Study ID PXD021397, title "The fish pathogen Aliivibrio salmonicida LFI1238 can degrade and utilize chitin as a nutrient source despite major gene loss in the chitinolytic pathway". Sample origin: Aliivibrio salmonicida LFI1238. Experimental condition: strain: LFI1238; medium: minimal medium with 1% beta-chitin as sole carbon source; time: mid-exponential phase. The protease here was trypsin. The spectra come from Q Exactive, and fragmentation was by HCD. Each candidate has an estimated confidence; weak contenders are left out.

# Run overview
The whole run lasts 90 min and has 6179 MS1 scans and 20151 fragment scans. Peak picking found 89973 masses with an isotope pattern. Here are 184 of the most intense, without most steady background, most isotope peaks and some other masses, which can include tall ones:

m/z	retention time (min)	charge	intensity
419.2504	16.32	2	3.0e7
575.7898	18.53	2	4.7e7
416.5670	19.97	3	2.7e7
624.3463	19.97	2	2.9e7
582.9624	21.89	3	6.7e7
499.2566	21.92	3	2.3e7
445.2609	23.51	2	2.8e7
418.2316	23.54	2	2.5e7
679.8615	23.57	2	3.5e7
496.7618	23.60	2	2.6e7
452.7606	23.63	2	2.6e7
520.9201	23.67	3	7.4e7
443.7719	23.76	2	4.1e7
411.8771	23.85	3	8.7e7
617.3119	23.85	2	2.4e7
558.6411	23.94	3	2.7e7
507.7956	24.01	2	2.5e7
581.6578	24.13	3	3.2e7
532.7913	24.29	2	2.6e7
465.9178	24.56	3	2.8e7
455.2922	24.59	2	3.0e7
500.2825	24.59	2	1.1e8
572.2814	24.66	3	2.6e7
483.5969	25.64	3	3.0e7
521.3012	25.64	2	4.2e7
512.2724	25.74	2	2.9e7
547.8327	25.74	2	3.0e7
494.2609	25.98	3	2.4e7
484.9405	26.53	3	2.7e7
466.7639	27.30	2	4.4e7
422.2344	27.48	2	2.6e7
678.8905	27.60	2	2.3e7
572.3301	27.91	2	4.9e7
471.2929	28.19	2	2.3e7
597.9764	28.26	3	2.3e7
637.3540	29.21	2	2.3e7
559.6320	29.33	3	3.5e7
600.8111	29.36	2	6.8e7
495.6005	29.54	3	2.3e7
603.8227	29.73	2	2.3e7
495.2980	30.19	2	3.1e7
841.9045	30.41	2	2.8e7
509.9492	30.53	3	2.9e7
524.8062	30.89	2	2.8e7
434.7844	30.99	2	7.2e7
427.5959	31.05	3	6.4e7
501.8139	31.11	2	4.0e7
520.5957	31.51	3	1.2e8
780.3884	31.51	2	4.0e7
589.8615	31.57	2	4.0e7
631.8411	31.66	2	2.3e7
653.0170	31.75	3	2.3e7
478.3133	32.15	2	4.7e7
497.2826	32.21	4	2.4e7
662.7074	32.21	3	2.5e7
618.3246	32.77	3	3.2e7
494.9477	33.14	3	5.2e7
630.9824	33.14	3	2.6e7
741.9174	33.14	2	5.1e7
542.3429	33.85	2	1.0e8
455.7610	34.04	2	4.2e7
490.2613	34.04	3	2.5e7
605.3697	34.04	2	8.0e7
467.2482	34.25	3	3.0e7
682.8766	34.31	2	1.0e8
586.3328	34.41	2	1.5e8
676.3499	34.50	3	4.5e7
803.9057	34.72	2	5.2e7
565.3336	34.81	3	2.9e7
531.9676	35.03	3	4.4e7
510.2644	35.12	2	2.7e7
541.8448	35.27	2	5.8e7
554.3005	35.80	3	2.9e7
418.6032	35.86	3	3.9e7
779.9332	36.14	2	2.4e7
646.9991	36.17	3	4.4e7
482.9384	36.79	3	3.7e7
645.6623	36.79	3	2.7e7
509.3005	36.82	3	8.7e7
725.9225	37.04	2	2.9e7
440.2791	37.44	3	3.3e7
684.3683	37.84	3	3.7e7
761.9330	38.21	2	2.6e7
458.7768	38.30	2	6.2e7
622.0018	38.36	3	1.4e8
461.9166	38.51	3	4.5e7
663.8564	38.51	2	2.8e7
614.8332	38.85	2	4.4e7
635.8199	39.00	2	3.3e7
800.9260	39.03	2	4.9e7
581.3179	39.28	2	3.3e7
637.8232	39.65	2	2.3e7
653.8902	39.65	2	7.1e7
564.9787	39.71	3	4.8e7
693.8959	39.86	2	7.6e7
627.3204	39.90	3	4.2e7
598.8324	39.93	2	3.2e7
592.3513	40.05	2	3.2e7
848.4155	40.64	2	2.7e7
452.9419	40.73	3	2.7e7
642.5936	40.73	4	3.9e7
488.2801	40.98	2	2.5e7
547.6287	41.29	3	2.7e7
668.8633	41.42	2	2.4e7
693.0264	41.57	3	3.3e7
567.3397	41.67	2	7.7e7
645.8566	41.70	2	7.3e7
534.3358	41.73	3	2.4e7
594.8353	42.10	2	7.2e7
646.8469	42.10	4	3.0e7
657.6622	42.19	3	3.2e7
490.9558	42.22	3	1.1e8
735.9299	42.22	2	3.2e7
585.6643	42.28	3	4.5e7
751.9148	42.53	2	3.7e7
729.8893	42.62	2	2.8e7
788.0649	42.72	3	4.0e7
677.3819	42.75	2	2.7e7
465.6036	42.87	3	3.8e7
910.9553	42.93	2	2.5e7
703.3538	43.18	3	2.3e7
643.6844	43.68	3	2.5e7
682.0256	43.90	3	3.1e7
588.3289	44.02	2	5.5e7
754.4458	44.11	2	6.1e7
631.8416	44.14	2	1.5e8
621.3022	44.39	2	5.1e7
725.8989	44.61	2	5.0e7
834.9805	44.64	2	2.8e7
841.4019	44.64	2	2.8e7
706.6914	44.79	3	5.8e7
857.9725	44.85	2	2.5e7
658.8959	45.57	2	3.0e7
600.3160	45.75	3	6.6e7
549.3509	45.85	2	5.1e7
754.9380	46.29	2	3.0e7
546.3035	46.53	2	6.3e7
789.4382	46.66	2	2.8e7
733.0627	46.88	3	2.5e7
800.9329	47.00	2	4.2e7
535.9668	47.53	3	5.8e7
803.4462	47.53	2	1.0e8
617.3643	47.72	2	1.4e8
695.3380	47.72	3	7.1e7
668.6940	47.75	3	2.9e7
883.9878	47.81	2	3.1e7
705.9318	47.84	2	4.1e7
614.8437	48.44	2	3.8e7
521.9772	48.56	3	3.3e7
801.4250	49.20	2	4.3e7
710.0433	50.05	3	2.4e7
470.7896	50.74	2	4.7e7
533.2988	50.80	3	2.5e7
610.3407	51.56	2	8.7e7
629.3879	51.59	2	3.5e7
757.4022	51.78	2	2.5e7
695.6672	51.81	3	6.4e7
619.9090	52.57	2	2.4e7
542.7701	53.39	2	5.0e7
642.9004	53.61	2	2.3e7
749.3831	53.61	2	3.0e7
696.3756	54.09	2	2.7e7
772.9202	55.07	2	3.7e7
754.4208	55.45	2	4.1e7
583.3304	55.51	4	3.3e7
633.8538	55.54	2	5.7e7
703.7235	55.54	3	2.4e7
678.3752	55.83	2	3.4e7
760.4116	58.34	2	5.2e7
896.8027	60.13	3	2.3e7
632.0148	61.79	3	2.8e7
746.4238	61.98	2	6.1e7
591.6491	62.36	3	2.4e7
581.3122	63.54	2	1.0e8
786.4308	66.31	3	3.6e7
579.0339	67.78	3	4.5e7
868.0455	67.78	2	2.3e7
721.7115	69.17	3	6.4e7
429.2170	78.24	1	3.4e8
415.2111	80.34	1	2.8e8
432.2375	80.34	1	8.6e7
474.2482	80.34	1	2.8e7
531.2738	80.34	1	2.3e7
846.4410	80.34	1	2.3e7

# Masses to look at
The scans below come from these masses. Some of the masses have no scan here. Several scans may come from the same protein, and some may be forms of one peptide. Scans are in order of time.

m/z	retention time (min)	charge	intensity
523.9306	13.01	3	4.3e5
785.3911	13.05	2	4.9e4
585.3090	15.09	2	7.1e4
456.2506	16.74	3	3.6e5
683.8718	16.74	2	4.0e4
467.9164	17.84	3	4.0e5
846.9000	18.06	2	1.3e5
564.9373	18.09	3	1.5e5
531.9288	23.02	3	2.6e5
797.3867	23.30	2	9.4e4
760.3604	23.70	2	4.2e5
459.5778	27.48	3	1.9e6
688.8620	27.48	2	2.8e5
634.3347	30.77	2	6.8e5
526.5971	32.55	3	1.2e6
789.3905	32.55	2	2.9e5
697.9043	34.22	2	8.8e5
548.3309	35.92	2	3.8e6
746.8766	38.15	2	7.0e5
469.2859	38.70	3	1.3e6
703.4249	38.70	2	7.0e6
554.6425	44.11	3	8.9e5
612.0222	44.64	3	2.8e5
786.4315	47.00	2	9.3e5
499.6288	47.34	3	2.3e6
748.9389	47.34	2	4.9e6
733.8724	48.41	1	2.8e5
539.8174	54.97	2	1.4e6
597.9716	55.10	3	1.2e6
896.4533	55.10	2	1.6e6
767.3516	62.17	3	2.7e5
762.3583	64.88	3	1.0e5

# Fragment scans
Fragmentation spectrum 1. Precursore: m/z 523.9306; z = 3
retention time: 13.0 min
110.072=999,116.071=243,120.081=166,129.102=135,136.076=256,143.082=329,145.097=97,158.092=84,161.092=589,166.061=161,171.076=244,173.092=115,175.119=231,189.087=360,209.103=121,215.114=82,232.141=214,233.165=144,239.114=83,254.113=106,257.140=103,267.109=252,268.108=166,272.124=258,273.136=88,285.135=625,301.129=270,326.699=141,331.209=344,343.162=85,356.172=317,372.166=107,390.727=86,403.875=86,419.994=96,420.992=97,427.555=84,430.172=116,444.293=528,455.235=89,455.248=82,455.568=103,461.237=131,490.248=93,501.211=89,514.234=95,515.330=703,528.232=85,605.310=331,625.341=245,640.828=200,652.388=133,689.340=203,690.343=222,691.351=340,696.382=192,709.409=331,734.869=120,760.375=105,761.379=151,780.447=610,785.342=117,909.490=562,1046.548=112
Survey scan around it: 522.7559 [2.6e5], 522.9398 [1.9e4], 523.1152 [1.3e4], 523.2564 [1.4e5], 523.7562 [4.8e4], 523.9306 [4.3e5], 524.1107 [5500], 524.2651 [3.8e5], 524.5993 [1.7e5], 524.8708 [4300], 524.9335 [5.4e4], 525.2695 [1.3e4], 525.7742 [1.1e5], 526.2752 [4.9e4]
Peak labels:
- y1, 175.119
- y2, 232.141
- y3, 331.209
- y4, 444.293
- y5, 515.330
- y6, 652.388
- y6++, 326.699
- y7, 709.409
- y8, 780.447
- y8++, 390.727
- y9, 909.490
- y9++, 455.248
- y10, 1046.548
- y11++, 605.310
- y12++, 640.828
- y12+++, 427.555
- y13++, 691.351
- y13+++, 461.237
- y14++, 734.869
- y14+++, 490.248
- b2, 189.087
- b10++, 528.232
- y1-NH3, 158.092
- y2-NH3, 215.114
- b2-H2O, 171.076
- b3-H2O, 272.124
- b4-H2O, 343.162
- a2, 161.092
- int(TA-CO), 145.097
- int(TA), 173.092
- int(HA), 209.103
- int(HE-CO), 239.114
- int(HE), 267.109
- int(YH-CO), 273.136
- int(YH), 301.129
- int(AYH), 372.166
- int(YHE), 430.172
- int(AYHE), 501.211
- H immonium, 110.072
- Y immonium, 136.076
Proposed peptide: TSTAYHEAGHAIVGR
Probability: 0.99
Close rivals: none

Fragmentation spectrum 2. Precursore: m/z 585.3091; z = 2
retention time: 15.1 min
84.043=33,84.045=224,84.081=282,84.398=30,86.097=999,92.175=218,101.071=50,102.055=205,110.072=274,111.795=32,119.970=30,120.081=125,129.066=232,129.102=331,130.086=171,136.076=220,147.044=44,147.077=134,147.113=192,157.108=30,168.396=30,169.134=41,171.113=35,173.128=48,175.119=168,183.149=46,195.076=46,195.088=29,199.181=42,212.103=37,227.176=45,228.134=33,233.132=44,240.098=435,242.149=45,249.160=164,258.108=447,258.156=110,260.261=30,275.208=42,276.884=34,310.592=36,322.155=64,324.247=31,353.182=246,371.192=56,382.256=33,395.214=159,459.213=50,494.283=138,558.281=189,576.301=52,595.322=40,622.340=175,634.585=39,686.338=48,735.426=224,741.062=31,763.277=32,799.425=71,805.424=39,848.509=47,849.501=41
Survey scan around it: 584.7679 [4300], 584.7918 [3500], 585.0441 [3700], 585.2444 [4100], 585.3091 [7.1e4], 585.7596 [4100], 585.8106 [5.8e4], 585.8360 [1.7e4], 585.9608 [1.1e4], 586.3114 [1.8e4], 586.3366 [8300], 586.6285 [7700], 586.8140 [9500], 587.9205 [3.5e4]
Peak labels:
- y1, 175.119
- y2, 322.155
- y3, 459.213
- y4, 558.281
- y5, 686.338
- y6, 799.425
- b2, 258.108
- b3, 371.192
- y1-H2O, 157.108
- y2-CH4SO, 258.156
- y3-CH4SO, 395.214
- y4-CH4SO, 494.283
- y5-CH4SO, 622.340
- y6-CH4SO, 735.426
- y7-CH4SO, 848.509
- b2-H2O, 240.098
- b3-H2O, 353.182
- a1, 102.055
- p-H2O++, 576.301
- int(IL-CO), 199.181
- int(IL), 227.176
- int(QV), 228.134
- int(QI), 242.149
- E-H2O immonium, 84.045
- L/I immonium, 86.097
- Q immonium, 101.071
- H immonium, 110.072
Proposed peptide: EQILQVHM(ox)R
Probability: 0.99
Close rivals: none

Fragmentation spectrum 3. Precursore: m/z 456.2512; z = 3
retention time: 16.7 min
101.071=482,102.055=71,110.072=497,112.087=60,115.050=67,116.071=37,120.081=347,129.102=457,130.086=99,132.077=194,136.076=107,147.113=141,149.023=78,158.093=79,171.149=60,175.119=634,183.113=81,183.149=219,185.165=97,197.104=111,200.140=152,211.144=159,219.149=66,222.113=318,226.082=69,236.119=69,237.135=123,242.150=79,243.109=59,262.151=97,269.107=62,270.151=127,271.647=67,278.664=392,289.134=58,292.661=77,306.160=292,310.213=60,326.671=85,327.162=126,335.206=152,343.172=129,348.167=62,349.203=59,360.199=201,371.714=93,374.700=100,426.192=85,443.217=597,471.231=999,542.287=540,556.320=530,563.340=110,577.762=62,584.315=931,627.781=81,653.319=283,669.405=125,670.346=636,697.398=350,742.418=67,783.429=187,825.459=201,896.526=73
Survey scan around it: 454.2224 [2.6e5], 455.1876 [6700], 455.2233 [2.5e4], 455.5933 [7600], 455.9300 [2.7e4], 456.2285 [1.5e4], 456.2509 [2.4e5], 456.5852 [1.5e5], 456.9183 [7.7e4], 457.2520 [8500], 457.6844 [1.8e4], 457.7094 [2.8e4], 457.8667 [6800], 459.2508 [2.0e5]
Peak labels:
- y1, 175.119
- y2, 306.160
- y3, 443.217
- y3++, 222.113
- y4, 542.287
- y4++, 271.647
- y5, 670.346
- y6, 783.429
- b3, 343.172
- b4, 471.231
- b4++, 236.119
- b5, 584.315
- b5++, 292.661
- b6, 697.398
- b6++, 349.203
- b7, 825.459
- y1-NH3, 158.093
- y2-NH3, 289.134
- y3-NH3, 426.192
- y5-NH3, 653.319
- y5-NH3++, 327.162
- b2-NH3, 197.104
- a5, 556.320
- a6, 669.405
- int(VH), 237.135
- int(QI), 242.150
- int(HM), 269.107
- Q immonium, 101.071
- E immonium, 102.055
- H immonium, 110.072
- R-NH3 immonium, 112.087
Proposed peptide: GREQILQVHMR
Probability: 0.99
Close rivals: none

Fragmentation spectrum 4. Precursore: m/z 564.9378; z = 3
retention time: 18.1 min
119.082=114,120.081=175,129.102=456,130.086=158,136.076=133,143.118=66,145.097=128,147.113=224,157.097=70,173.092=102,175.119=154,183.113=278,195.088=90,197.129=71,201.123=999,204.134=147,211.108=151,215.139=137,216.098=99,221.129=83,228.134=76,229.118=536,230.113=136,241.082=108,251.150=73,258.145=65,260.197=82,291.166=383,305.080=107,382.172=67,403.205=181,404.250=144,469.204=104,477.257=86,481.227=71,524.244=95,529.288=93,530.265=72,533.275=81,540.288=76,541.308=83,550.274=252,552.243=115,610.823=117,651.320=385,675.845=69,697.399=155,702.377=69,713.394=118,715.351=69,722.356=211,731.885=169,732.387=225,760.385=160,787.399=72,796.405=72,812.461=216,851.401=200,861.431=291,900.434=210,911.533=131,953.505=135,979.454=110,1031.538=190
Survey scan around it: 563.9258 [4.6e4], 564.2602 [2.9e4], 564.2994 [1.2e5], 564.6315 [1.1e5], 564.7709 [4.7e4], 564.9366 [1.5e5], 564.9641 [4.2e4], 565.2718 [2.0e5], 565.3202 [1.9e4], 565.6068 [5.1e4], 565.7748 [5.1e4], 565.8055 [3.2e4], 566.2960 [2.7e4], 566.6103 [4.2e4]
Peak labels:
- y1, 175.119
- y3, 403.205
- y4, 550.274
- y5, 651.320
- y6, 722.356
- y7, 851.401
- y8, 979.454
- b2, 229.118
- y8-H2O++, 481.227
- b2-H2O, 211.108
- b4-H2O, 382.172
- b5-H2O, 469.204
- a2, 201.123
- a3, 258.145
- F immonium, 120.081
Proposed peptide: EVGNSQVQEATFNNR
Probability: 0.99
Close rivals: none

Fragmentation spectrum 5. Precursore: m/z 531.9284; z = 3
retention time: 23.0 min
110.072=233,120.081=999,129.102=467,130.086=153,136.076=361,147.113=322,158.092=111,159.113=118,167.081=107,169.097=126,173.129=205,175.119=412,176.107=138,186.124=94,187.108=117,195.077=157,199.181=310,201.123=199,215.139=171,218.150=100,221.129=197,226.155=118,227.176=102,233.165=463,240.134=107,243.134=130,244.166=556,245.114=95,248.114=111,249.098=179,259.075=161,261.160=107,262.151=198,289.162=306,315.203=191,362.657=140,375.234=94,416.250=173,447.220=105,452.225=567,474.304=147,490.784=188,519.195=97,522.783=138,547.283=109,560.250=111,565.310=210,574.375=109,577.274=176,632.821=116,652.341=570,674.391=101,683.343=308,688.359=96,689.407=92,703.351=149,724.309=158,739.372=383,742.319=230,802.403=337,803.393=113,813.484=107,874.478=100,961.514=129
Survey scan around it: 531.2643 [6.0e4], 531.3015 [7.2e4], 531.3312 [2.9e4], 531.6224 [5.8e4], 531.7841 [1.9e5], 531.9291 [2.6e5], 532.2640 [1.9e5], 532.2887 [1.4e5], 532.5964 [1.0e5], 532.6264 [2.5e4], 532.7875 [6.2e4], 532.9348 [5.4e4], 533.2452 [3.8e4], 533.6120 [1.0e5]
Peak labels:
- y1, 175.119
- y3, 289.162
- y4, 452.225
- y5, 565.310
- y6, 652.341
- y7, 739.372
- b6, 742.319
- y1-NH3, 158.092
- b2-H2O, 248.114
- b2-NH3, 249.098
- b5-H2O, 577.274
- b6-H2O, 724.309
- b6-H2O++, 362.657
- H immonium, 110.072
- Y immonium, 136.076
Proposed peptide: QHLESM(ox)ISSLYGGR
Probability: 0.99
Close rivals: none

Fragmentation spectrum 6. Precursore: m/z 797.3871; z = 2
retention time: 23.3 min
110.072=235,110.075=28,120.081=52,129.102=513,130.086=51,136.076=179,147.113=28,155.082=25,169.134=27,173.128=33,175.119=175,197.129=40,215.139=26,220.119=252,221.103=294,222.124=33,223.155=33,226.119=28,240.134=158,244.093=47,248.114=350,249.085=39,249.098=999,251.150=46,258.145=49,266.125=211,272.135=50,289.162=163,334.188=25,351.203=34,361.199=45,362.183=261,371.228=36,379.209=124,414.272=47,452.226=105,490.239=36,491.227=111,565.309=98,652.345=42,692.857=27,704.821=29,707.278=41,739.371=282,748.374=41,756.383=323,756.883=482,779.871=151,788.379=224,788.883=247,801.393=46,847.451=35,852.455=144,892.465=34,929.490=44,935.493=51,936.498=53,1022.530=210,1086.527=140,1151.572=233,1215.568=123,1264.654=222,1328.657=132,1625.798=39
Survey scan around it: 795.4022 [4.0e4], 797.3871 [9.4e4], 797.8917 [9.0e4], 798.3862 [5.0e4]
Same neutral mass as scan 5, in a different charge state and at about the same time. The peaks in common include scan 5's y1, y3, y4, y5, y6 and y7.
Peak labels:
- y1, 175.119
- y3, 289.162
- y4, 452.226
- y5, 565.309
- y6, 652.345
- y7, 739.371
- y8, 852.455
- y10, 1086.527
- y11, 1215.568
- y12, 1328.657
- b2, 266.125
- b3, 379.209
- y3-NH3, 272.135
- y9-CH4SO, 935.493
- y10-CH4SO, 1022.530
- y11-CH4SO, 1151.572
- y12-CH4SO, 1264.654
- b2-H2O, 248.114
- b2-NH3, 249.098
- b3-H2O, 361.199
- b3-NH3, 362.183
- b4-H2O, 490.239
- b4-NH3, 491.227
- p-H2O++, 788.379
- int(HL-CO), 223.155
- int(HL), 251.150
- H immonium, 110.072
- Y immonium, 136.076
- p-H2O++ M+1, 788.883
- y9-CH4SO M+1, 936.498
Proposed peptide: QHLESM(ox)ISSLYGGR
Probability: 0.99
Close rivals: none

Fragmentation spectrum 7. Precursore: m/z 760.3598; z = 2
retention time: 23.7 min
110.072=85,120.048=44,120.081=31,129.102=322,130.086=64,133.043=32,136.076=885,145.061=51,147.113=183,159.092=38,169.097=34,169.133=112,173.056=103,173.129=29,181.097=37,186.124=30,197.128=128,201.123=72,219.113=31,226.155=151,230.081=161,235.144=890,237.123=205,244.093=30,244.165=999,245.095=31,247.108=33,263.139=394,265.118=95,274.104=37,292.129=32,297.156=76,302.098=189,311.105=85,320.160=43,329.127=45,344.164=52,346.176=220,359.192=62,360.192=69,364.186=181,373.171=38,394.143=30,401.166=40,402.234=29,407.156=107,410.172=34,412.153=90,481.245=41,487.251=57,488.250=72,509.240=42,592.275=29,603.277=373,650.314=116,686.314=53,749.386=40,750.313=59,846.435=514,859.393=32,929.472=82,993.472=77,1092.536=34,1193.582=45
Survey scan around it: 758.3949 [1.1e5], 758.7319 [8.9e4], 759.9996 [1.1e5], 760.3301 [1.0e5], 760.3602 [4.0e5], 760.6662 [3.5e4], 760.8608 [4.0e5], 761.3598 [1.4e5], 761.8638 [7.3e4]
Peak labels:
- y1, 147.113
- y2, 244.165
- y3, 359.192
- y4, 487.251
- y5, 650.314
- y6, 749.386
- y7, 846.435
- y8, 993.472
- b2, 263.139
- b3, 364.186
- y1-H2O, 129.102
- y1-NH3, 130.086
- y2-H2O, 226.155
- y8-CH4SO, 929.472
- y9-CH4SO, 1092.536
- y10-CH4SO, 1193.582
- b3-H2O, 346.176
- b4-H2O, 509.240
- a2, 235.144
- int(PV-CO), 169.133
- int(VT-CO), 173.129
- int(PV), 197.128
- int(VT), 201.123
- int(TY-CO), 237.123
- int(QD), 244.093
- int(M(ox)P), 245.095
- int(TY-H2O), 247.108
- int(TY), 265.118
- int(YQ), 292.129
- int(YM(ox)), 311.105
- int(M(ox)PV), 344.164
- int(PVY), 360.192
- int(TYM(ox)-H2O), 394.143
- int(YQD), 407.156
- int(TYM(ox)), 412.153
- int(PVYQ), 488.250
- int(PVYQD), 603.277
- Y immonium, 136.076
Proposed peptide: YVTYM(ox)PVYQDPK
Probability: 0.99
Close rivals: none

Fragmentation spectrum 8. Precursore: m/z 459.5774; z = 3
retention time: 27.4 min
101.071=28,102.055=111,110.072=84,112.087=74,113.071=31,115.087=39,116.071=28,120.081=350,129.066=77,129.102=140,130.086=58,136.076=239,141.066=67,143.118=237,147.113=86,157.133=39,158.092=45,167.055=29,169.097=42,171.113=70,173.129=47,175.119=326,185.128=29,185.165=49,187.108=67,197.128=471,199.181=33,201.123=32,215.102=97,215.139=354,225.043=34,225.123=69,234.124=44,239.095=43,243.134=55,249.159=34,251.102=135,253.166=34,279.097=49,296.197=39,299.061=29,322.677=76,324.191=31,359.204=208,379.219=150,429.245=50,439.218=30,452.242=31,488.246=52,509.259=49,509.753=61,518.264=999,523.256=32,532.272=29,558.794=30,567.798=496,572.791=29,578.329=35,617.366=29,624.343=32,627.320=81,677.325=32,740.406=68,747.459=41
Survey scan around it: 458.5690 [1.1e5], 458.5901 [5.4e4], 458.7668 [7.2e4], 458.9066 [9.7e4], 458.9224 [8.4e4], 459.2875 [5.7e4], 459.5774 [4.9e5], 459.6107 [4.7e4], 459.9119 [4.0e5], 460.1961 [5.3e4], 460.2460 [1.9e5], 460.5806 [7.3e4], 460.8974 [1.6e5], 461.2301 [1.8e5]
Peak labels:
- y1, 175.119
- y3, 359.204
- y4, 488.246
- y5++, 322.677
- y6++, 379.219
- y8++, 518.264
- y9++, 567.798
- y10++, 624.343
- b2, 243.134
- y1-NH3, 158.092
- y5-NH3, 627.320
- y6-NH3, 740.406
- y7-NH3++, 452.242
- y8-H2O++, 509.259
- y8-NH3++, 509.753
- y9-H2O++, 558.794
- b2-H2O, 225.123
- b3-H2O, 324.191
- b4-H2O, 439.218
- a1, 102.055
- a2, 215.139
- int(VD-CO), 187.108
- int(VD), 215.102
- int(DY-CO), 251.102
- int(DY), 279.097
- R-NH3 immonium, 112.087
- Y immonium, 136.076
Proposed peptide: ELVDYLREPSR
Probability: 0.99
Close rivals: none

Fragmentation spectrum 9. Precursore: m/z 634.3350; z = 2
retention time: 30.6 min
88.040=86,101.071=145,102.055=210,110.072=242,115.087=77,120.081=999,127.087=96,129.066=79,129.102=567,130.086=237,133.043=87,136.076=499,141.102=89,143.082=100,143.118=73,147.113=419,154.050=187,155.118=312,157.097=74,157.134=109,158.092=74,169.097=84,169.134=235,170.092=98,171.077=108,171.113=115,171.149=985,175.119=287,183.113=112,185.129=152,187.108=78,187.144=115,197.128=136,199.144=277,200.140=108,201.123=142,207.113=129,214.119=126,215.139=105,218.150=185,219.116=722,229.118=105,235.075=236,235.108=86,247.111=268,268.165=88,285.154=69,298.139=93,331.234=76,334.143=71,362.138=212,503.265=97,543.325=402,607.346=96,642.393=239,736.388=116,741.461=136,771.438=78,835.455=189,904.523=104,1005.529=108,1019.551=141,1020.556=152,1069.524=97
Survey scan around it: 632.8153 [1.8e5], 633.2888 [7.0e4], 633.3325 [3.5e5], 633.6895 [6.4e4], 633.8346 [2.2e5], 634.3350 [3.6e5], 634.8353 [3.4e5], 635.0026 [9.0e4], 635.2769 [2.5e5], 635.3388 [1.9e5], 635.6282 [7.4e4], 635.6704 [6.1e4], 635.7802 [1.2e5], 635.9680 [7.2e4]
Peak labels:
- y1, 147.113
- y2, 218.150
- y3, 331.234
- y5, 607.346
- y6, 736.388
- y7, 835.455
- y9, 1069.524
- b2, 199.144
- y1-H2O, 129.102
- y1-NH3, 130.086
- y2-H2O, 200.140
- y2-NH3, 201.123
- y9-CH4SO, 1005.529
- b3-H2O, 268.165
- a2, 171.149
- int(VSM(ox)), 334.143
- E immonium, 102.055
- F immonium, 120.081
Proposed peptide: VVSM(ox)VEFELAK
Probability: 0.99
Close rivals: none
Further peaks fit a co-eluting peptide: M(ox)VDYVVPTGIR, 2+, precursor 633.33. Ions: y1 175.119, b2 247.111, b3 362.138, y5 543.325, y6 642.393, y7 741.461, y8 904.523, y9 1019.551

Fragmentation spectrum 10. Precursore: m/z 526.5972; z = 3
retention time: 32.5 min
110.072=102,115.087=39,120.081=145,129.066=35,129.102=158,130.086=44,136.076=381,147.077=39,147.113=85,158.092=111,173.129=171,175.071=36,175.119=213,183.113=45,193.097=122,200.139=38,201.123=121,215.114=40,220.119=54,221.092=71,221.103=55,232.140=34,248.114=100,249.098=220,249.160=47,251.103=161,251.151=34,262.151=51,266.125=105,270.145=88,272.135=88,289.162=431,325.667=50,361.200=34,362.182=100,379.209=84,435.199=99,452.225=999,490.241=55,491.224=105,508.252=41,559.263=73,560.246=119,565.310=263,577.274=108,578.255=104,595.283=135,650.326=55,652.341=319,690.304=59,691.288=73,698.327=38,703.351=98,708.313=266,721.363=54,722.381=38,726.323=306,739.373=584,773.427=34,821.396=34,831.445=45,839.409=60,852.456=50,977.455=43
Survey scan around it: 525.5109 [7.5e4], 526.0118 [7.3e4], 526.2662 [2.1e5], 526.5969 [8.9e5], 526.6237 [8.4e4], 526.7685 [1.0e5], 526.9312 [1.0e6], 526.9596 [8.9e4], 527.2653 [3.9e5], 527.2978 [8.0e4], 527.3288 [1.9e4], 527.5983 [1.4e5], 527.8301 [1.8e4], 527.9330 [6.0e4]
Relative to scan 6, this peptide measures about 15.99 Da lighter. The peaks in common include that scan's b3, y1, y3, y4, y5, y6, y7 and y8.
Peak labels:
- y1, 175.119
- y2, 232.140
- y3, 289.162
- y4, 452.225
- y5, 565.310
- y6, 652.341
- y7, 739.373
- y8, 852.456
- b2, 266.125
- b3, 379.209
- b4, 508.252
- b5, 595.283
- b6, 726.323
- b7, 839.409
- y1-NH3, 158.092
- y2-NH3, 215.114
- y3-NH3, 272.135
- y4-NH3, 435.199
- y7-H2O, 721.363
- b2-H2O, 248.114
- b2-NH3, 249.098
- b3-H2O, 361.200
- b3-NH3, 362.182
- b4-H2O, 490.241
- b4-NH3, 491.224
- b5-H2O, 577.274
- b5-NH3, 578.255
- b6-H2O, 708.313
- b7-H2O, 821.396
- a6, 698.327
- int(SS-CO), 147.077
- int(IS-CO), 173.129
- int(SS), 175.071
- int(IS-H2O), 183.113
- int(YG-CO), 193.097
- int(IS), 201.123
- int(YG), 221.092
- int(HL), 251.151
- H immonium, 110.072
- Y immonium, 136.076
Proposed peptide: QHLESMISSLYGGR
Probability: 0.99
Close rivals: none

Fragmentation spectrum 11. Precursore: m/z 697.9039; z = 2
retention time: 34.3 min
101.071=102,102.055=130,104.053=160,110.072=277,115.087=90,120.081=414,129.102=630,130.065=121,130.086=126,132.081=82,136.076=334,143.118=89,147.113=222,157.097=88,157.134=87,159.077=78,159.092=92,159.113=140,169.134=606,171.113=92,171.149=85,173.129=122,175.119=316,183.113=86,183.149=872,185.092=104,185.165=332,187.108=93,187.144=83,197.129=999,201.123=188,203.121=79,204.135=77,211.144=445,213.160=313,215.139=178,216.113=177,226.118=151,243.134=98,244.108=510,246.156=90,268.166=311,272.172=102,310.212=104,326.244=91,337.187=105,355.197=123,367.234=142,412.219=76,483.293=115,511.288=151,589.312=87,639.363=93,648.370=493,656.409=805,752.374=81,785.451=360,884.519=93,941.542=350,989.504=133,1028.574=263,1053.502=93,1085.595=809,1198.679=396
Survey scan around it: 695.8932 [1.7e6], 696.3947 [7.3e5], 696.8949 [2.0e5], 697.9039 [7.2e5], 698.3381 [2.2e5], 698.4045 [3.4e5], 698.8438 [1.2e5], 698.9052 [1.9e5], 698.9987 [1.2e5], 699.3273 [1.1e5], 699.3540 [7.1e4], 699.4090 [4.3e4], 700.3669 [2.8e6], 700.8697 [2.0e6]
Peak labels:
- y1, 175.119
- y2, 246.156
- y6, 656.409
- y7, 785.451
- y8, 884.519
- y9, 941.542
- y10, 1028.574
- y11, 1085.595
- y12, 1198.679
- y13++, 648.370
- b2, 197.129
- b3, 310.212
- b4, 367.234
- b6, 511.288
- y13-H2O++, 639.363
- a2, 169.134
- a6, 483.293
- int(GV-CO), 129.102
- int(LG-CO), 143.118
- int(GV), 157.097
- int(LG), 171.113
- int(SL-CO), 173.129
- int(SL-H2O), 183.113
- int(PL-CO), 183.149
- int(PS), 185.092
- int(SL), 201.123
- int(PL), 211.144
- int(PLG), 268.166
- int(PLGS), 355.197
- int(PLGSG), 412.219
- E immonium, 102.055
Proposed peptide: VPLGSGVEPSLIAR
Probability: 0.99
Close rivals: none

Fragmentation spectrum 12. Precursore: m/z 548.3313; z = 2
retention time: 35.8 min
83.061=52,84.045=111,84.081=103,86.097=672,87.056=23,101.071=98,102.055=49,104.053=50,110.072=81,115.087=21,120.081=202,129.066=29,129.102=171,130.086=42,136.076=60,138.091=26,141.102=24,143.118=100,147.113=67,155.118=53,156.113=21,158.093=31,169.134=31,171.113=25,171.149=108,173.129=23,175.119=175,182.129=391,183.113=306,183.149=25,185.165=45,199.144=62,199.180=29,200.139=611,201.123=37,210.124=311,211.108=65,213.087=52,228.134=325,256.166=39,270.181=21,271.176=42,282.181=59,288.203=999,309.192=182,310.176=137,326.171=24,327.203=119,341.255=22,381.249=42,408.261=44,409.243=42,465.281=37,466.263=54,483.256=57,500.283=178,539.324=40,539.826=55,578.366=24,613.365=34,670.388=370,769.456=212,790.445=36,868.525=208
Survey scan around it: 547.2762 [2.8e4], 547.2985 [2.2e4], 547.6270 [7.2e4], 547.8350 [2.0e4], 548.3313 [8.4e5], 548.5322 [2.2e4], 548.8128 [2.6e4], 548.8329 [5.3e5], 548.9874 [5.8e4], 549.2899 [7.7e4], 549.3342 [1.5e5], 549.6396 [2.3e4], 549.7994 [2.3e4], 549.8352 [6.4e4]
Peak labels:
- y1, 175.119
- y2, 288.203
- y4, 500.283
- y5, 613.365
- y6, 670.388
- y7, 769.456
- y8, 868.525
- b2, 228.134
- b3, 327.203
- y1-NH3, 158.093
- y2-NH3, 271.176
- y4-NH3, 483.256
- b2-H2O, 210.124
- b2-NH3, 211.108
- b3-H2O, 309.192
- b3-NH3, 310.176
- b4-H2O, 408.261
- b4-NH3, 409.243
- b5-H2O, 465.281
- b5-NH3, 466.263
- b6-H2O, 578.366
- b8-H2O, 790.445
- a1, 101.071
- a2, 200.139
- p-H2O++, 539.324
- int(GL-CO), 143.118
- int(GL), 171.113
- int(VV-CO), 171.149
- int(VV), 199.144
- int(PD), 213.087
- int(VVG), 256.166
- int(VGL), 270.181
- int(LPD), 326.171
- Q-NH3 immonium, 84.045
- L/I immonium, 86.097
Proposed peptide: QVVVGLPDIR
Probability: 0.99
Close rivals: none

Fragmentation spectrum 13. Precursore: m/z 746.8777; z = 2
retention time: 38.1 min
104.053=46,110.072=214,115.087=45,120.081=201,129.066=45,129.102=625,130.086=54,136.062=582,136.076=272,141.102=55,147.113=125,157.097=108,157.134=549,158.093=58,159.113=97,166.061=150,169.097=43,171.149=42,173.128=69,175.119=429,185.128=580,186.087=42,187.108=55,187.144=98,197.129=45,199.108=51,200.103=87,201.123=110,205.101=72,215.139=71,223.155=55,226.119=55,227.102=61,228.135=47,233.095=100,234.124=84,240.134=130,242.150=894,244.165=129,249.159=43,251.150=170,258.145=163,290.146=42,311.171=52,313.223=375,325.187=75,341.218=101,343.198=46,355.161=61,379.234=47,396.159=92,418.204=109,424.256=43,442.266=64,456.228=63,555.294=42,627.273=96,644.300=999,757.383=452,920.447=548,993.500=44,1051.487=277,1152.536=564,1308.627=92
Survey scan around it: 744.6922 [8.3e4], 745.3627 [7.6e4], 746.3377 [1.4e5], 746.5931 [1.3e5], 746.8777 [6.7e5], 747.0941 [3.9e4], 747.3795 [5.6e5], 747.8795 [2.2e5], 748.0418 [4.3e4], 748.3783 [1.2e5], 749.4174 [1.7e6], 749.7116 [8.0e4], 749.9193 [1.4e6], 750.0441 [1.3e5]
Peak labels:
- y1, 175.119
- y2, 290.146
- y3, 418.204
- y5, 644.300
- y6, 757.383
- y7, 920.447
- y8, 1051.487
- y9, 1152.536
- y11, 1308.627
- b2, 185.128
- b3, 242.150
- b4, 341.218
- b5, 442.266
- y1-NH3, 158.093
- y5-NH3, 627.273
- b5-H2O, 424.256
- b6-H2O, 555.294
- a2, 157.134
- a4, 313.223
- int(GV-CO), 129.102
- int(GV), 157.097
- int(VT-CO), 173.128
- int(PE-CO), 199.108
- int(VT), 201.123
- int(TM-CO), 205.101
- int(PE), 227.102
- int(TM), 233.095
- int(GVT-H2O), 240.134
- int(GVT), 258.145
- int(PEQ), 355.161
- int(TMY), 396.159
- M immonium, 104.053
- Y immonium, 136.076
Proposed peptide: ALGVTMYLPEQDR
Probability: 0.99
Close rivals: none

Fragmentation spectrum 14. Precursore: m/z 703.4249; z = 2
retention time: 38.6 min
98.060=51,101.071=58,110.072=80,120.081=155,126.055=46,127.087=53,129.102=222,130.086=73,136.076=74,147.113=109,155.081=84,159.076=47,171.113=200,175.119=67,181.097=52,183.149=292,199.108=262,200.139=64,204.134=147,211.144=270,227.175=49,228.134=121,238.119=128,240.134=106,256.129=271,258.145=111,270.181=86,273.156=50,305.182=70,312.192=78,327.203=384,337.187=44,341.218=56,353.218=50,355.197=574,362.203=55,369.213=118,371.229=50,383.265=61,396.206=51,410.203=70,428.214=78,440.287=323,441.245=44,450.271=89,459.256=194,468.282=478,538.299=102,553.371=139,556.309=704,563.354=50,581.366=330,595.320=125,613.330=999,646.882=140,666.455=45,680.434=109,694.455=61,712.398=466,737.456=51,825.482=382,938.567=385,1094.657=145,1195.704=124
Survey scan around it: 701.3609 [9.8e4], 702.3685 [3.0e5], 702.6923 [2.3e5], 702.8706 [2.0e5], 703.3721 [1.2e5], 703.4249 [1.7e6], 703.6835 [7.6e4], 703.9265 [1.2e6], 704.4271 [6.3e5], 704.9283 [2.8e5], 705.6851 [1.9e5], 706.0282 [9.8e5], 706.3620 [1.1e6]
Peak labels:
- y1, 147.113
- y2, 204.134
- y3, 305.182
- y4, 362.203
- y5, 459.256
- y6, 556.309
- y7, 613.330
- y8, 712.398
- y9, 825.482
- y10, 938.567
- y12, 1094.657
- y13, 1195.704
- y14++, 646.882
- b2, 211.144
- b3, 312.192
- b4, 369.213
- b5, 468.282
- b6, 581.366
- b7, 694.455
- y1-H2O, 129.102
- y1-NH3, 130.086
- y5-H2O, 441.245
- y6-H2O, 538.299
- y7-H2O, 595.320
- b5-H2O, 450.271
- b6-H2O, 563.354
- a2, 183.149
- a4, 341.218
- a5, 440.287
- a6, 553.371
- a7, 666.455
- int(GP-CO), 127.087
- int(GP), 155.081
- int(TG), 159.076
- int(PT-CO), 171.113
- int(PT-H2O), 181.097
- int(PT), 199.108
- int(LL), 227.175
- int(PTG-H2O), 238.119
- int(TGV-H2O), 240.134
- int(PTG), 256.129
- int(TGV), 258.145
- int(GVL), 270.181
- int(PTGV), 355.197
- int(TGVL), 371.229
- int(GVLL), 383.265
- int(PPGTG), 410.203
Proposed peptide: IPTGVLLVGPPGTGK
Probability: 0.99
Close rivals: none

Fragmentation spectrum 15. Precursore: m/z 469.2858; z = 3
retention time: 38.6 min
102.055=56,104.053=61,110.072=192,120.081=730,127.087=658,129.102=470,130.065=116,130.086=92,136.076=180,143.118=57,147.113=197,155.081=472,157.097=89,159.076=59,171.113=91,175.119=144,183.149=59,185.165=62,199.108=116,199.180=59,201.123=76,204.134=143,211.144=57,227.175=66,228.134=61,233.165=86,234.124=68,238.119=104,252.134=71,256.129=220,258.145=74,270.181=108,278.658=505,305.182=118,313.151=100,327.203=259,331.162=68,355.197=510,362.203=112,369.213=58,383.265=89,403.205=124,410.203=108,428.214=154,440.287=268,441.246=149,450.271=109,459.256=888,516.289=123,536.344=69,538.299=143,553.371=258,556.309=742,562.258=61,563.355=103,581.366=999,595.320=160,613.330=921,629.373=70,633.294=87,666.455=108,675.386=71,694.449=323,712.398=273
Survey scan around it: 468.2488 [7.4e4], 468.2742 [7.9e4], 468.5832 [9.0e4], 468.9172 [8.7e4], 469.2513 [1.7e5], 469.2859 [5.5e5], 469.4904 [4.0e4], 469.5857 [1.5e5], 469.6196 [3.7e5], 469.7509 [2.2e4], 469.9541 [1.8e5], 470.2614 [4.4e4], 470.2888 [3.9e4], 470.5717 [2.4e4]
The same neutral mass as scan 14, at another charge and at about the same time. The peaks in common include that scan's y1, y2, y3, y4, y5, y6, y7 and y8.
Peak labels:
- y1, 147.113
- y2, 204.134
- y3, 305.182
- y4, 362.203
- y5, 459.256
- y6, 556.309
- y6++, 278.658
- y7, 613.330
- y8, 712.398
- b2, 211.144
- b4, 369.213
- b6, 581.366
- b7, 694.449
- y1-H2O, 129.102
- y1-NH3, 130.086
- y5-H2O, 441.246
- y6-H2O, 538.299
- y7-H2O, 595.320
- b5-H2O, 450.271
- b6-H2O, 563.355
- a2, 183.149
- a6, 553.371
- a7, 666.455
- int(GP-CO), 127.087
- int(GP), 155.081
- int(GV), 157.097
- int(TG), 159.076
- int(PT-CO), 171.113
- int(PT), 199.108
- int(LL-CO), 199.180
- int(LL), 227.175
- int(PTG-H2O), 238.119
- int(GPP), 252.134
- int(PTG), 256.129
- int(TGV), 258.145
- int(GVL), 270.181
- int(PGTG), 313.151
- int(PTGV), 355.197
- int(GVLL), 383.265
- int(PPGTG), 410.203
Proposed peptide: IPTGVLLVGPPGTGK
Probability: 0.99
Close rivals: none

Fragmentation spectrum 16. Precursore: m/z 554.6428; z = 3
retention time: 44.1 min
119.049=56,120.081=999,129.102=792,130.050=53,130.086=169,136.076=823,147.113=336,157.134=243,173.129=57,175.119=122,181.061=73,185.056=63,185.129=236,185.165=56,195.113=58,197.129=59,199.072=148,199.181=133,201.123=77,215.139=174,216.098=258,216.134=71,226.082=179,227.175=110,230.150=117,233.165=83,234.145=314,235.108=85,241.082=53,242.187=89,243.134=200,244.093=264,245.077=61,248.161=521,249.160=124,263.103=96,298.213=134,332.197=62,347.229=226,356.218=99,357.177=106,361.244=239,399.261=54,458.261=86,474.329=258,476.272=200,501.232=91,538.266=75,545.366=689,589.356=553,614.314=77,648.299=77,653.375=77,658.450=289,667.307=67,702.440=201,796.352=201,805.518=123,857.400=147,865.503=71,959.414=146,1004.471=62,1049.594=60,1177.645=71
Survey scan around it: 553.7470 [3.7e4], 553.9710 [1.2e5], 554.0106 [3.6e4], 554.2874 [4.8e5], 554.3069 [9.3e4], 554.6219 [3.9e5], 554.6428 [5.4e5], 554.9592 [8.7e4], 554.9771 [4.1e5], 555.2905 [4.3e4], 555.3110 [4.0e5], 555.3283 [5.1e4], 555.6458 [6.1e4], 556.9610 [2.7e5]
Peak labels:
- y1, 147.113
- y2, 248.161
- y3, 361.244
- y4, 474.329
- y5, 545.366
- y6, 658.450
- y7, 805.518
- y9, 1049.594
- y10, 1177.645
- y11++, 653.375
- b2, 244.093
- b3, 357.177
- b7, 857.400
- b8, 1004.471
- y1-H2O, 129.102
- y1-NH3, 130.086
- y2-H2O, 230.150
- b2-H2O, 226.082
- a2, 216.098
- int(LA-CO), 157.134
- int(LA), 185.129
- int(LT-H2O), 197.129
- int(LL-CO), 199.181
- int(LT), 215.139
- int(LL), 227.175
- int(DF-CO), 235.108
- int(LK), 242.187
- int(EL), 243.134
- int(ED), 245.077
- int(DF), 263.103
- int(LAL), 298.213
- int(FLA), 332.197
- int(ALLT), 399.261
- int(KQED), 501.232
- F immonium, 120.081
Proposed peptide: NELKQEDFLALLTK
Probability: 0.99
Close rivals: none
Further peaks fit a co-eluting peptide: KFFDEEYILELSK, 3+, precursor 554.29. Ions: y2 234.145, y3 347.229, y4 476.272, b4 538.266, y5 589.356, b5 667.307, y6 702.440, b6 796.352, y7 865.503, b7 959.414

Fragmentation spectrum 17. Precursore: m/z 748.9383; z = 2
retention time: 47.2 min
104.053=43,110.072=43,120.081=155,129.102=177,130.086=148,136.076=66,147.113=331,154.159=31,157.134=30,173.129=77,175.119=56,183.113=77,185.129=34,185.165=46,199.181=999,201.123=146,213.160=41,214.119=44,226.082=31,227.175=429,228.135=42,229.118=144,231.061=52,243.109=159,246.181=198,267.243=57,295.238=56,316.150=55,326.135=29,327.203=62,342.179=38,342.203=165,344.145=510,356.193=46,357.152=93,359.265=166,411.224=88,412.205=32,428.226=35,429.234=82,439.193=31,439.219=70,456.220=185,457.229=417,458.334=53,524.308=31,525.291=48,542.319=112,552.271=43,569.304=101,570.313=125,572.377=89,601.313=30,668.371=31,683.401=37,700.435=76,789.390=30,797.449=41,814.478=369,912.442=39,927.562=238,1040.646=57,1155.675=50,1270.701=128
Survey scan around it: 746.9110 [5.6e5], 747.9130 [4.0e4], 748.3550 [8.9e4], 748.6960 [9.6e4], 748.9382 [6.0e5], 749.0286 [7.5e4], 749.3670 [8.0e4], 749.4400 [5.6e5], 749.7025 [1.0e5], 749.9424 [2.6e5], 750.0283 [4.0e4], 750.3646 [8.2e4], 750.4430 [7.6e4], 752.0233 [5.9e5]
Peak labels:
- y1, 147.113
- y2, 246.181
- y3, 359.265
- y4, 458.334
- y5, 572.377
- y6, 700.435
- y7, 814.478
- y8, 927.562
- y9, 1040.646
- y10, 1155.675
- y11, 1270.701
- b2, 227.175
- b3, 342.203
- b4, 457.229
- b5, 570.313
- b6, 683.401
- y1-H2O, 129.102
- y1-NH3, 130.086
- b4-H2O, 439.219
- a2, 199.181
- a4, 429.234
- a5, 542.319
- int(VI-CO), 185.165
- int(LD-CO), 201.123
- int(VI), 213.160
- int(NV), 214.119
- int(IN), 228.135
- int(LD), 229.118
- int(DD), 231.061
- int(NQ), 243.109
- int(NVI), 327.203
- int(QNV), 342.179
- int(LDD), 344.145
- int(INQ), 356.193
- int(NQN), 357.152
- int(NQNV), 456.220
Proposed peptide: LLDDLINQNVIVK
Probability: 0.99
Close rivals: none

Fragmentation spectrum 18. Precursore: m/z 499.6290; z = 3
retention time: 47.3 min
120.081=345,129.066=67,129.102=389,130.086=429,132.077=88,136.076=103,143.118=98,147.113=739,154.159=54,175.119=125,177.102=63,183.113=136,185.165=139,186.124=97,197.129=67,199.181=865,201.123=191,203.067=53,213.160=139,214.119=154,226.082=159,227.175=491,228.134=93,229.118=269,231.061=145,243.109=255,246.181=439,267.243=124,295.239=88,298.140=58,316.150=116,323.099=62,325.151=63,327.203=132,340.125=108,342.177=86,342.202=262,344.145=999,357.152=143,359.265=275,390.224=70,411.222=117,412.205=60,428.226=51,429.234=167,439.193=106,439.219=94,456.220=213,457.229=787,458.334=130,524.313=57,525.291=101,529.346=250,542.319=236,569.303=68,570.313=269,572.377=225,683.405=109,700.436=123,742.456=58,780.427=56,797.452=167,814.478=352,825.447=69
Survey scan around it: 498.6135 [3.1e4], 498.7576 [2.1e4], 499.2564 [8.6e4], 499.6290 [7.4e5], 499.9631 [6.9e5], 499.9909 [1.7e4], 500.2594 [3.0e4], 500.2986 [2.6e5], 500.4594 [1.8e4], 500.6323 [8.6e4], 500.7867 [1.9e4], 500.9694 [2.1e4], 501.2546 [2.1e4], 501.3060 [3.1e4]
Same neutral mass as scan 17, at another charge and at about the same time. The peaks in common include that scan's b5, y1, y2, y3, y4, y5, y6 and y7.
Peak labels:
- y1, 147.113
- y2, 246.181
- y3, 359.265
- y4, 458.334
- y5, 572.377
- y6, 700.436
- y7, 814.478
- b2, 227.175
- b3, 342.202
- b4, 457.229
- b5, 570.313
- y1-H2O, 129.102
- y1-NH3, 130.086
- b4-H2O, 439.219
- a2, 199.181
- a4, 429.234
- a5, 542.319
- int(VI-CO), 185.165
- int(NV-CO), 186.124
- int(LD-CO), 201.123
- int(DD-CO), 203.067
- int(VI), 213.160
- int(NV), 214.119
- int(IN), 228.134
- int(LD), 229.118
- int(DD), 231.061
- int(NQ), 243.109
- int(NVI), 327.203
- int(QNV), 342.177
- int(LDD), 344.145
- int(NQN), 357.152
- int(NQNV), 456.220
Proposed peptide: LLDDLINQNVIVK
Probability: 0.99
Close rivals: none

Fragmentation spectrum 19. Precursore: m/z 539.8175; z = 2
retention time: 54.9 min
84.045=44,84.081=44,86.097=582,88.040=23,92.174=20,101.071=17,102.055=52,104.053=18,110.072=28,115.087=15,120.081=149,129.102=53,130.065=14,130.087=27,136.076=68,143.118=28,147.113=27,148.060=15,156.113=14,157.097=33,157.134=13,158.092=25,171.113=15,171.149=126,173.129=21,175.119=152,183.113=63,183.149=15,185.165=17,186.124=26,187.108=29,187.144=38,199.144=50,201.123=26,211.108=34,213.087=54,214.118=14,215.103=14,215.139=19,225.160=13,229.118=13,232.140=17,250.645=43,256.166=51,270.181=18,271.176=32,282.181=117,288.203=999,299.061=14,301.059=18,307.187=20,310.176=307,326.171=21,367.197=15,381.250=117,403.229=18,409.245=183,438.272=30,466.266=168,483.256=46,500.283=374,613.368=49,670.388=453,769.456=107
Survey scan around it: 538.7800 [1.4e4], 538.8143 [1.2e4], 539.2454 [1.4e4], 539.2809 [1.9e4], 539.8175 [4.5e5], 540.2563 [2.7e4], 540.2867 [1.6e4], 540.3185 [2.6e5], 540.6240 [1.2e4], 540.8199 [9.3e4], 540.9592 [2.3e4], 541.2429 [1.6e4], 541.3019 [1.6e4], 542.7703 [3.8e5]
Relative to scan 12, the neutral mass is about 17.03 Da lighter. Recurring here: that scan's y1, y2, y4, y5, y6 and y7. Shifted by that mass: scan 12's b2 to 211.108, b3 to 310.176.
Peak labels:
- y1, 175.119
- y2, 288.203
- y3, 403.229
- y4, 500.283
- y5, 613.368
- y5++, 307.187
- y6, 670.388
- y7, 769.456
- b2, 211.108
- b3, 310.176
- b4, 409.245
- b5, 466.266
- y1-NH3, 158.092
- y2-NH3, 271.176
- y4-NH3, 483.256
- a1, 84.045
- a2, 183.113
- a3, 282.181
- a4, 381.250
- a5, 438.272
- int(VG-CO), 129.102
- int(GL-CO), 143.118
- int(VG), 157.097
- int(GL), 171.113
- int(VV-CO), 171.149
- int(VV), 199.144
- int(DI-CO), 201.123
- int(PD), 213.087
- int(DI), 229.118
- int(VVG), 256.166
- int(VGL), 270.181
- int(LPD), 326.171
- L/I immonium, 86.097
- D immonium, 88.040
- Q immonium, 101.071
Proposed peptide: (pyro)-QVVVGLPDIR
Probability: 0.99
Close rivals: none

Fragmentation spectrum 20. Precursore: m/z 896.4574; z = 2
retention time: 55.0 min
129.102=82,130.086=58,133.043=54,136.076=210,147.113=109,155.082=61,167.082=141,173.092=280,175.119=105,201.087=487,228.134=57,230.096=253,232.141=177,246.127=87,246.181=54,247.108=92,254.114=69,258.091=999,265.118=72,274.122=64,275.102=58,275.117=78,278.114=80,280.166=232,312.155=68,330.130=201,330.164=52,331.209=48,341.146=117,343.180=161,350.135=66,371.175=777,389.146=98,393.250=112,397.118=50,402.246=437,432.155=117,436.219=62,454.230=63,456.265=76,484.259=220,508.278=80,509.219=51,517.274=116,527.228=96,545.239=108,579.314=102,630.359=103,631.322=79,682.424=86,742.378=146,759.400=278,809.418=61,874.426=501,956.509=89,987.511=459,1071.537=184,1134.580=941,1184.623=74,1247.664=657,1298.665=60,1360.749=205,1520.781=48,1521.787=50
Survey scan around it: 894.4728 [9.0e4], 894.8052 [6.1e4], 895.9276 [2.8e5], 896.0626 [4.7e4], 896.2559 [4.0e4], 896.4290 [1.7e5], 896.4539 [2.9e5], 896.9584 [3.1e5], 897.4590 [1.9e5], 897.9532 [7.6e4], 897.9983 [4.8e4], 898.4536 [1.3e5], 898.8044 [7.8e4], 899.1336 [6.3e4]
Peak labels:
- y1, 175.119
- y2, 232.141
- y3, 331.209
- y4, 402.246
- y5, 517.274
- y6, 630.359
- y7, 759.400
- y8, 874.426
- y9, 987.511
- y10, 1134.580
- y11, 1247.664
- y12, 1360.749
- y13, 1520.781
- y14++, 809.418
- b4, 432.155
- b5, 545.239
- y7-NH3, 742.378
- b3-H2O, 254.114
- b5-H2O, 527.228
- int(AVG), 228.134
- int(PC(cam)-CO), 230.096
- int(C(cam)I-CO), 246.127
- int(PC(cam)), 258.091
- int(C(cam)I), 274.122
- int(PC(cam)I), 371.175
- int(PC(cam)II), 484.259
- C(cam) immonium, 133.043
- y13 M+1, 1521.787
Proposed peptide: SSPC(cam)IIFIDEIDAVGR
Probability: 0.90
Close rivals: none

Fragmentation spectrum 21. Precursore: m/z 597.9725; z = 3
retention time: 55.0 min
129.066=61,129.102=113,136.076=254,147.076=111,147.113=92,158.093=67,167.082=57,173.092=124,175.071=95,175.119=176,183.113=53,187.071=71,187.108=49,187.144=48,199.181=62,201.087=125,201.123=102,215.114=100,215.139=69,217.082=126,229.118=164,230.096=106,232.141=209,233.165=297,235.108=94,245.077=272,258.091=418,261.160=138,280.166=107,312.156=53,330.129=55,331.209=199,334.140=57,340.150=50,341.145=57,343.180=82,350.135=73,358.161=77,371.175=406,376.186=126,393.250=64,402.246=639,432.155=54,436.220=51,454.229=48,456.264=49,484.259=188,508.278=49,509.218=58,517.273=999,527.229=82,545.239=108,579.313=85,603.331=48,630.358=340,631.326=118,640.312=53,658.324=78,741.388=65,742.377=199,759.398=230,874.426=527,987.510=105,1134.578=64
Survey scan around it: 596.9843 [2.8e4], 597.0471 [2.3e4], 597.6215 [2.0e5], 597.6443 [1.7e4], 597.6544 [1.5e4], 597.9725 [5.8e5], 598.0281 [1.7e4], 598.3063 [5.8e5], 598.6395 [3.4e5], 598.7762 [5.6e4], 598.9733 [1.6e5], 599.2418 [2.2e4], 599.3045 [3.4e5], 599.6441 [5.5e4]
Same neutral mass as scan 20, in a different charge state and at about the same time. The peaks in common include that scan's y3, y4, y5, y6, y7, y8, y9 and y10.
Peak labels:
- y1, 175.119
- y2, 232.141
- y3, 331.209
- y4, 402.246
- y5, 517.273
- y6, 630.358
- y7, 759.398
- y8, 874.426
- y9, 987.510
- y10, 1134.578
- b2, 175.071
- b4, 432.155
- b5, 545.239
- b6, 658.324
- y1-NH3, 158.093
- y2-NH3, 215.114
- y7-H2O, 741.388
- y7-NH3, 742.377
- b5-H2O, 527.229
- b6-H2O, 640.312
- a2, 147.076
- int(DA), 187.071
- int(ID-CO), 201.123
- int(DE-CO), 217.082
- int(ID), 229.118
- int(PC(cam)-CO), 230.096
- int(IF-CO), 233.165
- int(DE), 245.077
- int(PC(cam)), 258.091
- int(IF), 261.160
- int(IDE-H2O), 340.150
- int(IDE), 358.161
- int(PC(cam)I), 371.175
- int(FID), 376.186
- int(PC(cam)II), 484.259
- int(PC(cam)IIF), 631.326
Proposed peptide: SSPC(cam)IIFIDEIDAVGR
Probability: 0.99
Close rivals: none

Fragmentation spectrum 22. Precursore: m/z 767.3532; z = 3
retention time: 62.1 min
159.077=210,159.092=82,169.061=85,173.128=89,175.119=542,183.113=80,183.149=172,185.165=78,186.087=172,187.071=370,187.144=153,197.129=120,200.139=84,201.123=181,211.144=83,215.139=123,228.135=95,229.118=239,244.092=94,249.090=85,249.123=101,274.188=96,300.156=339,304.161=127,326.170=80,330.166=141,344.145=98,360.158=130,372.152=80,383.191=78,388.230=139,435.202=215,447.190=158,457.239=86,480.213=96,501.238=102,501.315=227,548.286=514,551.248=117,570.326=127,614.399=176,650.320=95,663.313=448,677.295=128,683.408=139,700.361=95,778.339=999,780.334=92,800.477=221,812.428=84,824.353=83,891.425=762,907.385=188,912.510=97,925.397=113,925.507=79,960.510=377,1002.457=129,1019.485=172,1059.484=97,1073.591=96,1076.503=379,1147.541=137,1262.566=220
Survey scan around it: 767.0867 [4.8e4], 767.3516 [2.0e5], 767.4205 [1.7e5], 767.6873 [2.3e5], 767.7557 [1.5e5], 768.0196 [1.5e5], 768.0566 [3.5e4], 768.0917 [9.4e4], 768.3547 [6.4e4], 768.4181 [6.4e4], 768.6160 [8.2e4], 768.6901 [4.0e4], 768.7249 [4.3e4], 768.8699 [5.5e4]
Peak labels:
- y1, 175.119
- y2, 304.161
- y3, 435.202
- y4, 548.286
- y5, 663.313
- y6, 778.339
- y7, 891.425
- y8, 1019.485
- y9, 1076.503
- y10, 1147.541
- y11, 1262.566
- b2, 187.071
- b3, 300.156
- b4, 447.190
- b7, 824.353
- b8, 925.397
- y8-NH3, 1002.457
- y8-H2O++, 501.238
- y9-NH3, 1059.484
- b2-H2O, 169.061
- b4-CH4SO, 383.191
- b6-H2O, 677.295
- b8-H2O, 907.385
- a2, 159.077
- int(GQ), 186.087
- int(TI-CO), 187.144
- int(TI-H2O), 197.129
- int(ID-CO), 201.123
- int(TI), 215.139
- int(ID), 229.118
- int(DAG), 244.092
- int(M(ox)T), 249.090
- int(TF), 249.123
- int(TID), 330.166
- int(IDD), 344.145
- int(DLM), 360.158
- int(DAGQ), 372.152
Proposed peptide: DALM(ox)TFETIDAGQIDDLMER
Probability: 0.99
Close rivals: none

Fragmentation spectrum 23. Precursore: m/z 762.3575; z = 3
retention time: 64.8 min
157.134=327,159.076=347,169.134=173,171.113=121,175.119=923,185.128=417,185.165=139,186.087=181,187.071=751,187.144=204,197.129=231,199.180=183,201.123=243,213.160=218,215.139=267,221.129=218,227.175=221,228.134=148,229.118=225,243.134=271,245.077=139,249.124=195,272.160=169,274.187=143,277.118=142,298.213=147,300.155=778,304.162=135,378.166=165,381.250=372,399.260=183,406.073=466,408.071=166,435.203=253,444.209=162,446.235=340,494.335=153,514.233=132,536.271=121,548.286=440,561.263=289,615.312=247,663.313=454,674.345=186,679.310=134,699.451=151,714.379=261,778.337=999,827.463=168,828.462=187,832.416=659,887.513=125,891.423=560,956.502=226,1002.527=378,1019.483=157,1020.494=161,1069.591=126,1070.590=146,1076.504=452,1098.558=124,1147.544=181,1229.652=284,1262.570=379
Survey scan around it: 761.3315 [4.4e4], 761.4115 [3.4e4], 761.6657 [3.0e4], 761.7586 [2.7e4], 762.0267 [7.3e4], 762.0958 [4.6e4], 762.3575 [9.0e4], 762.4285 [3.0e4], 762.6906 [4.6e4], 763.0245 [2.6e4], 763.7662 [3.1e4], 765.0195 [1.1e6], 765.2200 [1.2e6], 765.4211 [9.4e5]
Peak labels:
- y1, 175.119
- y2, 304.162
- y3, 435.203
- y4, 548.286
- y5, 663.313
- y6, 778.337
- y7, 891.423
- y8, 1019.483
- y9, 1076.504
- y10, 1147.544
- y11, 1262.570
- b2, 187.071
- b3, 300.155
- b6, 679.310
- b5-H2O, 514.233
- a2, 159.076
- a3, 272.160
- int(AL-CO), 157.134
- int(AL), 185.128
- int(GQ), 186.087
- int(TI-CO), 187.144
- int(TI-H2O), 197.129
- int(ID-CO), 201.123
- int(TI), 215.139
- int(TF-CO), 221.129
- int(ID), 229.118
- int(TF), 249.124
- int(FE), 277.118
- int(TFE), 378.166
- y8 M+1, 1020.494
Proposed peptide: DALMTFETIDAGQIDDLMER via the M+1 peak
Probability: 0.99
Close rivals: none

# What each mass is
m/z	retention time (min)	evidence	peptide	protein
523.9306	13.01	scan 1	TSTAYHEAGHAIVGR	hflB
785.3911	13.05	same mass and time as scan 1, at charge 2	TSTAYHEAGHAIVGR	hflB
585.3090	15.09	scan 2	EQILQVHM(ox)R	hflB
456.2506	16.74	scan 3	GREQILQVHMR	hflB
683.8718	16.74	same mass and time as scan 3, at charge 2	GREQILQVHMR	hflB
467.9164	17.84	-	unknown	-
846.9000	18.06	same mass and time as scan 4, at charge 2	EVGNSQVQEATFNNR	hflB
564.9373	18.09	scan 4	EVGNSQVQEATFNNR	hflB
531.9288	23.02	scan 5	QHLESM(ox)ISSLYGGR	hflB
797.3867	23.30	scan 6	QHLESM(ox)ISSLYGGR	hflB
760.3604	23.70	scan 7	YVTYM(ox)PVYQDPK	hflB
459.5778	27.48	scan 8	ELVDYLREPSR	hflB
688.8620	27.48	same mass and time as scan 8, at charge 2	ELVDYLREPSR	hflB
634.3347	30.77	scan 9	VVSM(ox)VEFELAK	hflB
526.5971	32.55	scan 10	QHLESMISSLYGGR	hflB
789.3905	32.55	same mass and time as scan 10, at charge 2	QHLESMISSLYGGR	hflB
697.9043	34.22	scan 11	VPLGSGVEPSLIAR	hflB
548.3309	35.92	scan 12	QVVVGLPDIR	hflB
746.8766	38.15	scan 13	ALGVTMYLPEQDR	hflB
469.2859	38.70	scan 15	IPTGVLLVGPPGTGK	hflB
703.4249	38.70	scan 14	IPTGVLLVGPPGTGK	hflB
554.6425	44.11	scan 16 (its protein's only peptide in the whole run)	NELKQEDFLALLTK	flgD (rests on one peptide)
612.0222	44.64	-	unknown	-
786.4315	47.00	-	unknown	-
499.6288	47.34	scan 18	LLDDLINQNVIVK	hflB
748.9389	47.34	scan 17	LLDDLINQNVIVK	hflB
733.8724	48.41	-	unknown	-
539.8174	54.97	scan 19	(pyro)-QVVVGLPDIR	hflB
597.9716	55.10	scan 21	SSPC(cam)IIFIDEIDAVGR	hflB
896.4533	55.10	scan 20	SSPC(cam)IIFIDEIDAVGR	hflB
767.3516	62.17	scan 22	DALM(ox)TFETIDAGQIDDLMER	hflB
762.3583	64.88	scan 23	DALMTFETIDAGQIDDLMER via the M+1 peak	hflB

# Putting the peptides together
- Scans 1, 2, 3, 4, 5, 6, 7, 8, 9, 10, 11, 12, 13, 14, 15, 17, 18, 19, 20, 21, 22 and 23: 15 peptides of ATP-dependent zinc metalloprotease FtsH (hflB, B6END6). These scans cover residues 40-54, 66-90, 167-177, 185-199, 244-259, 317-337, 339-352, 380-390, 410-424, 443-455, 461-474 and 578-597 of its 660 residues.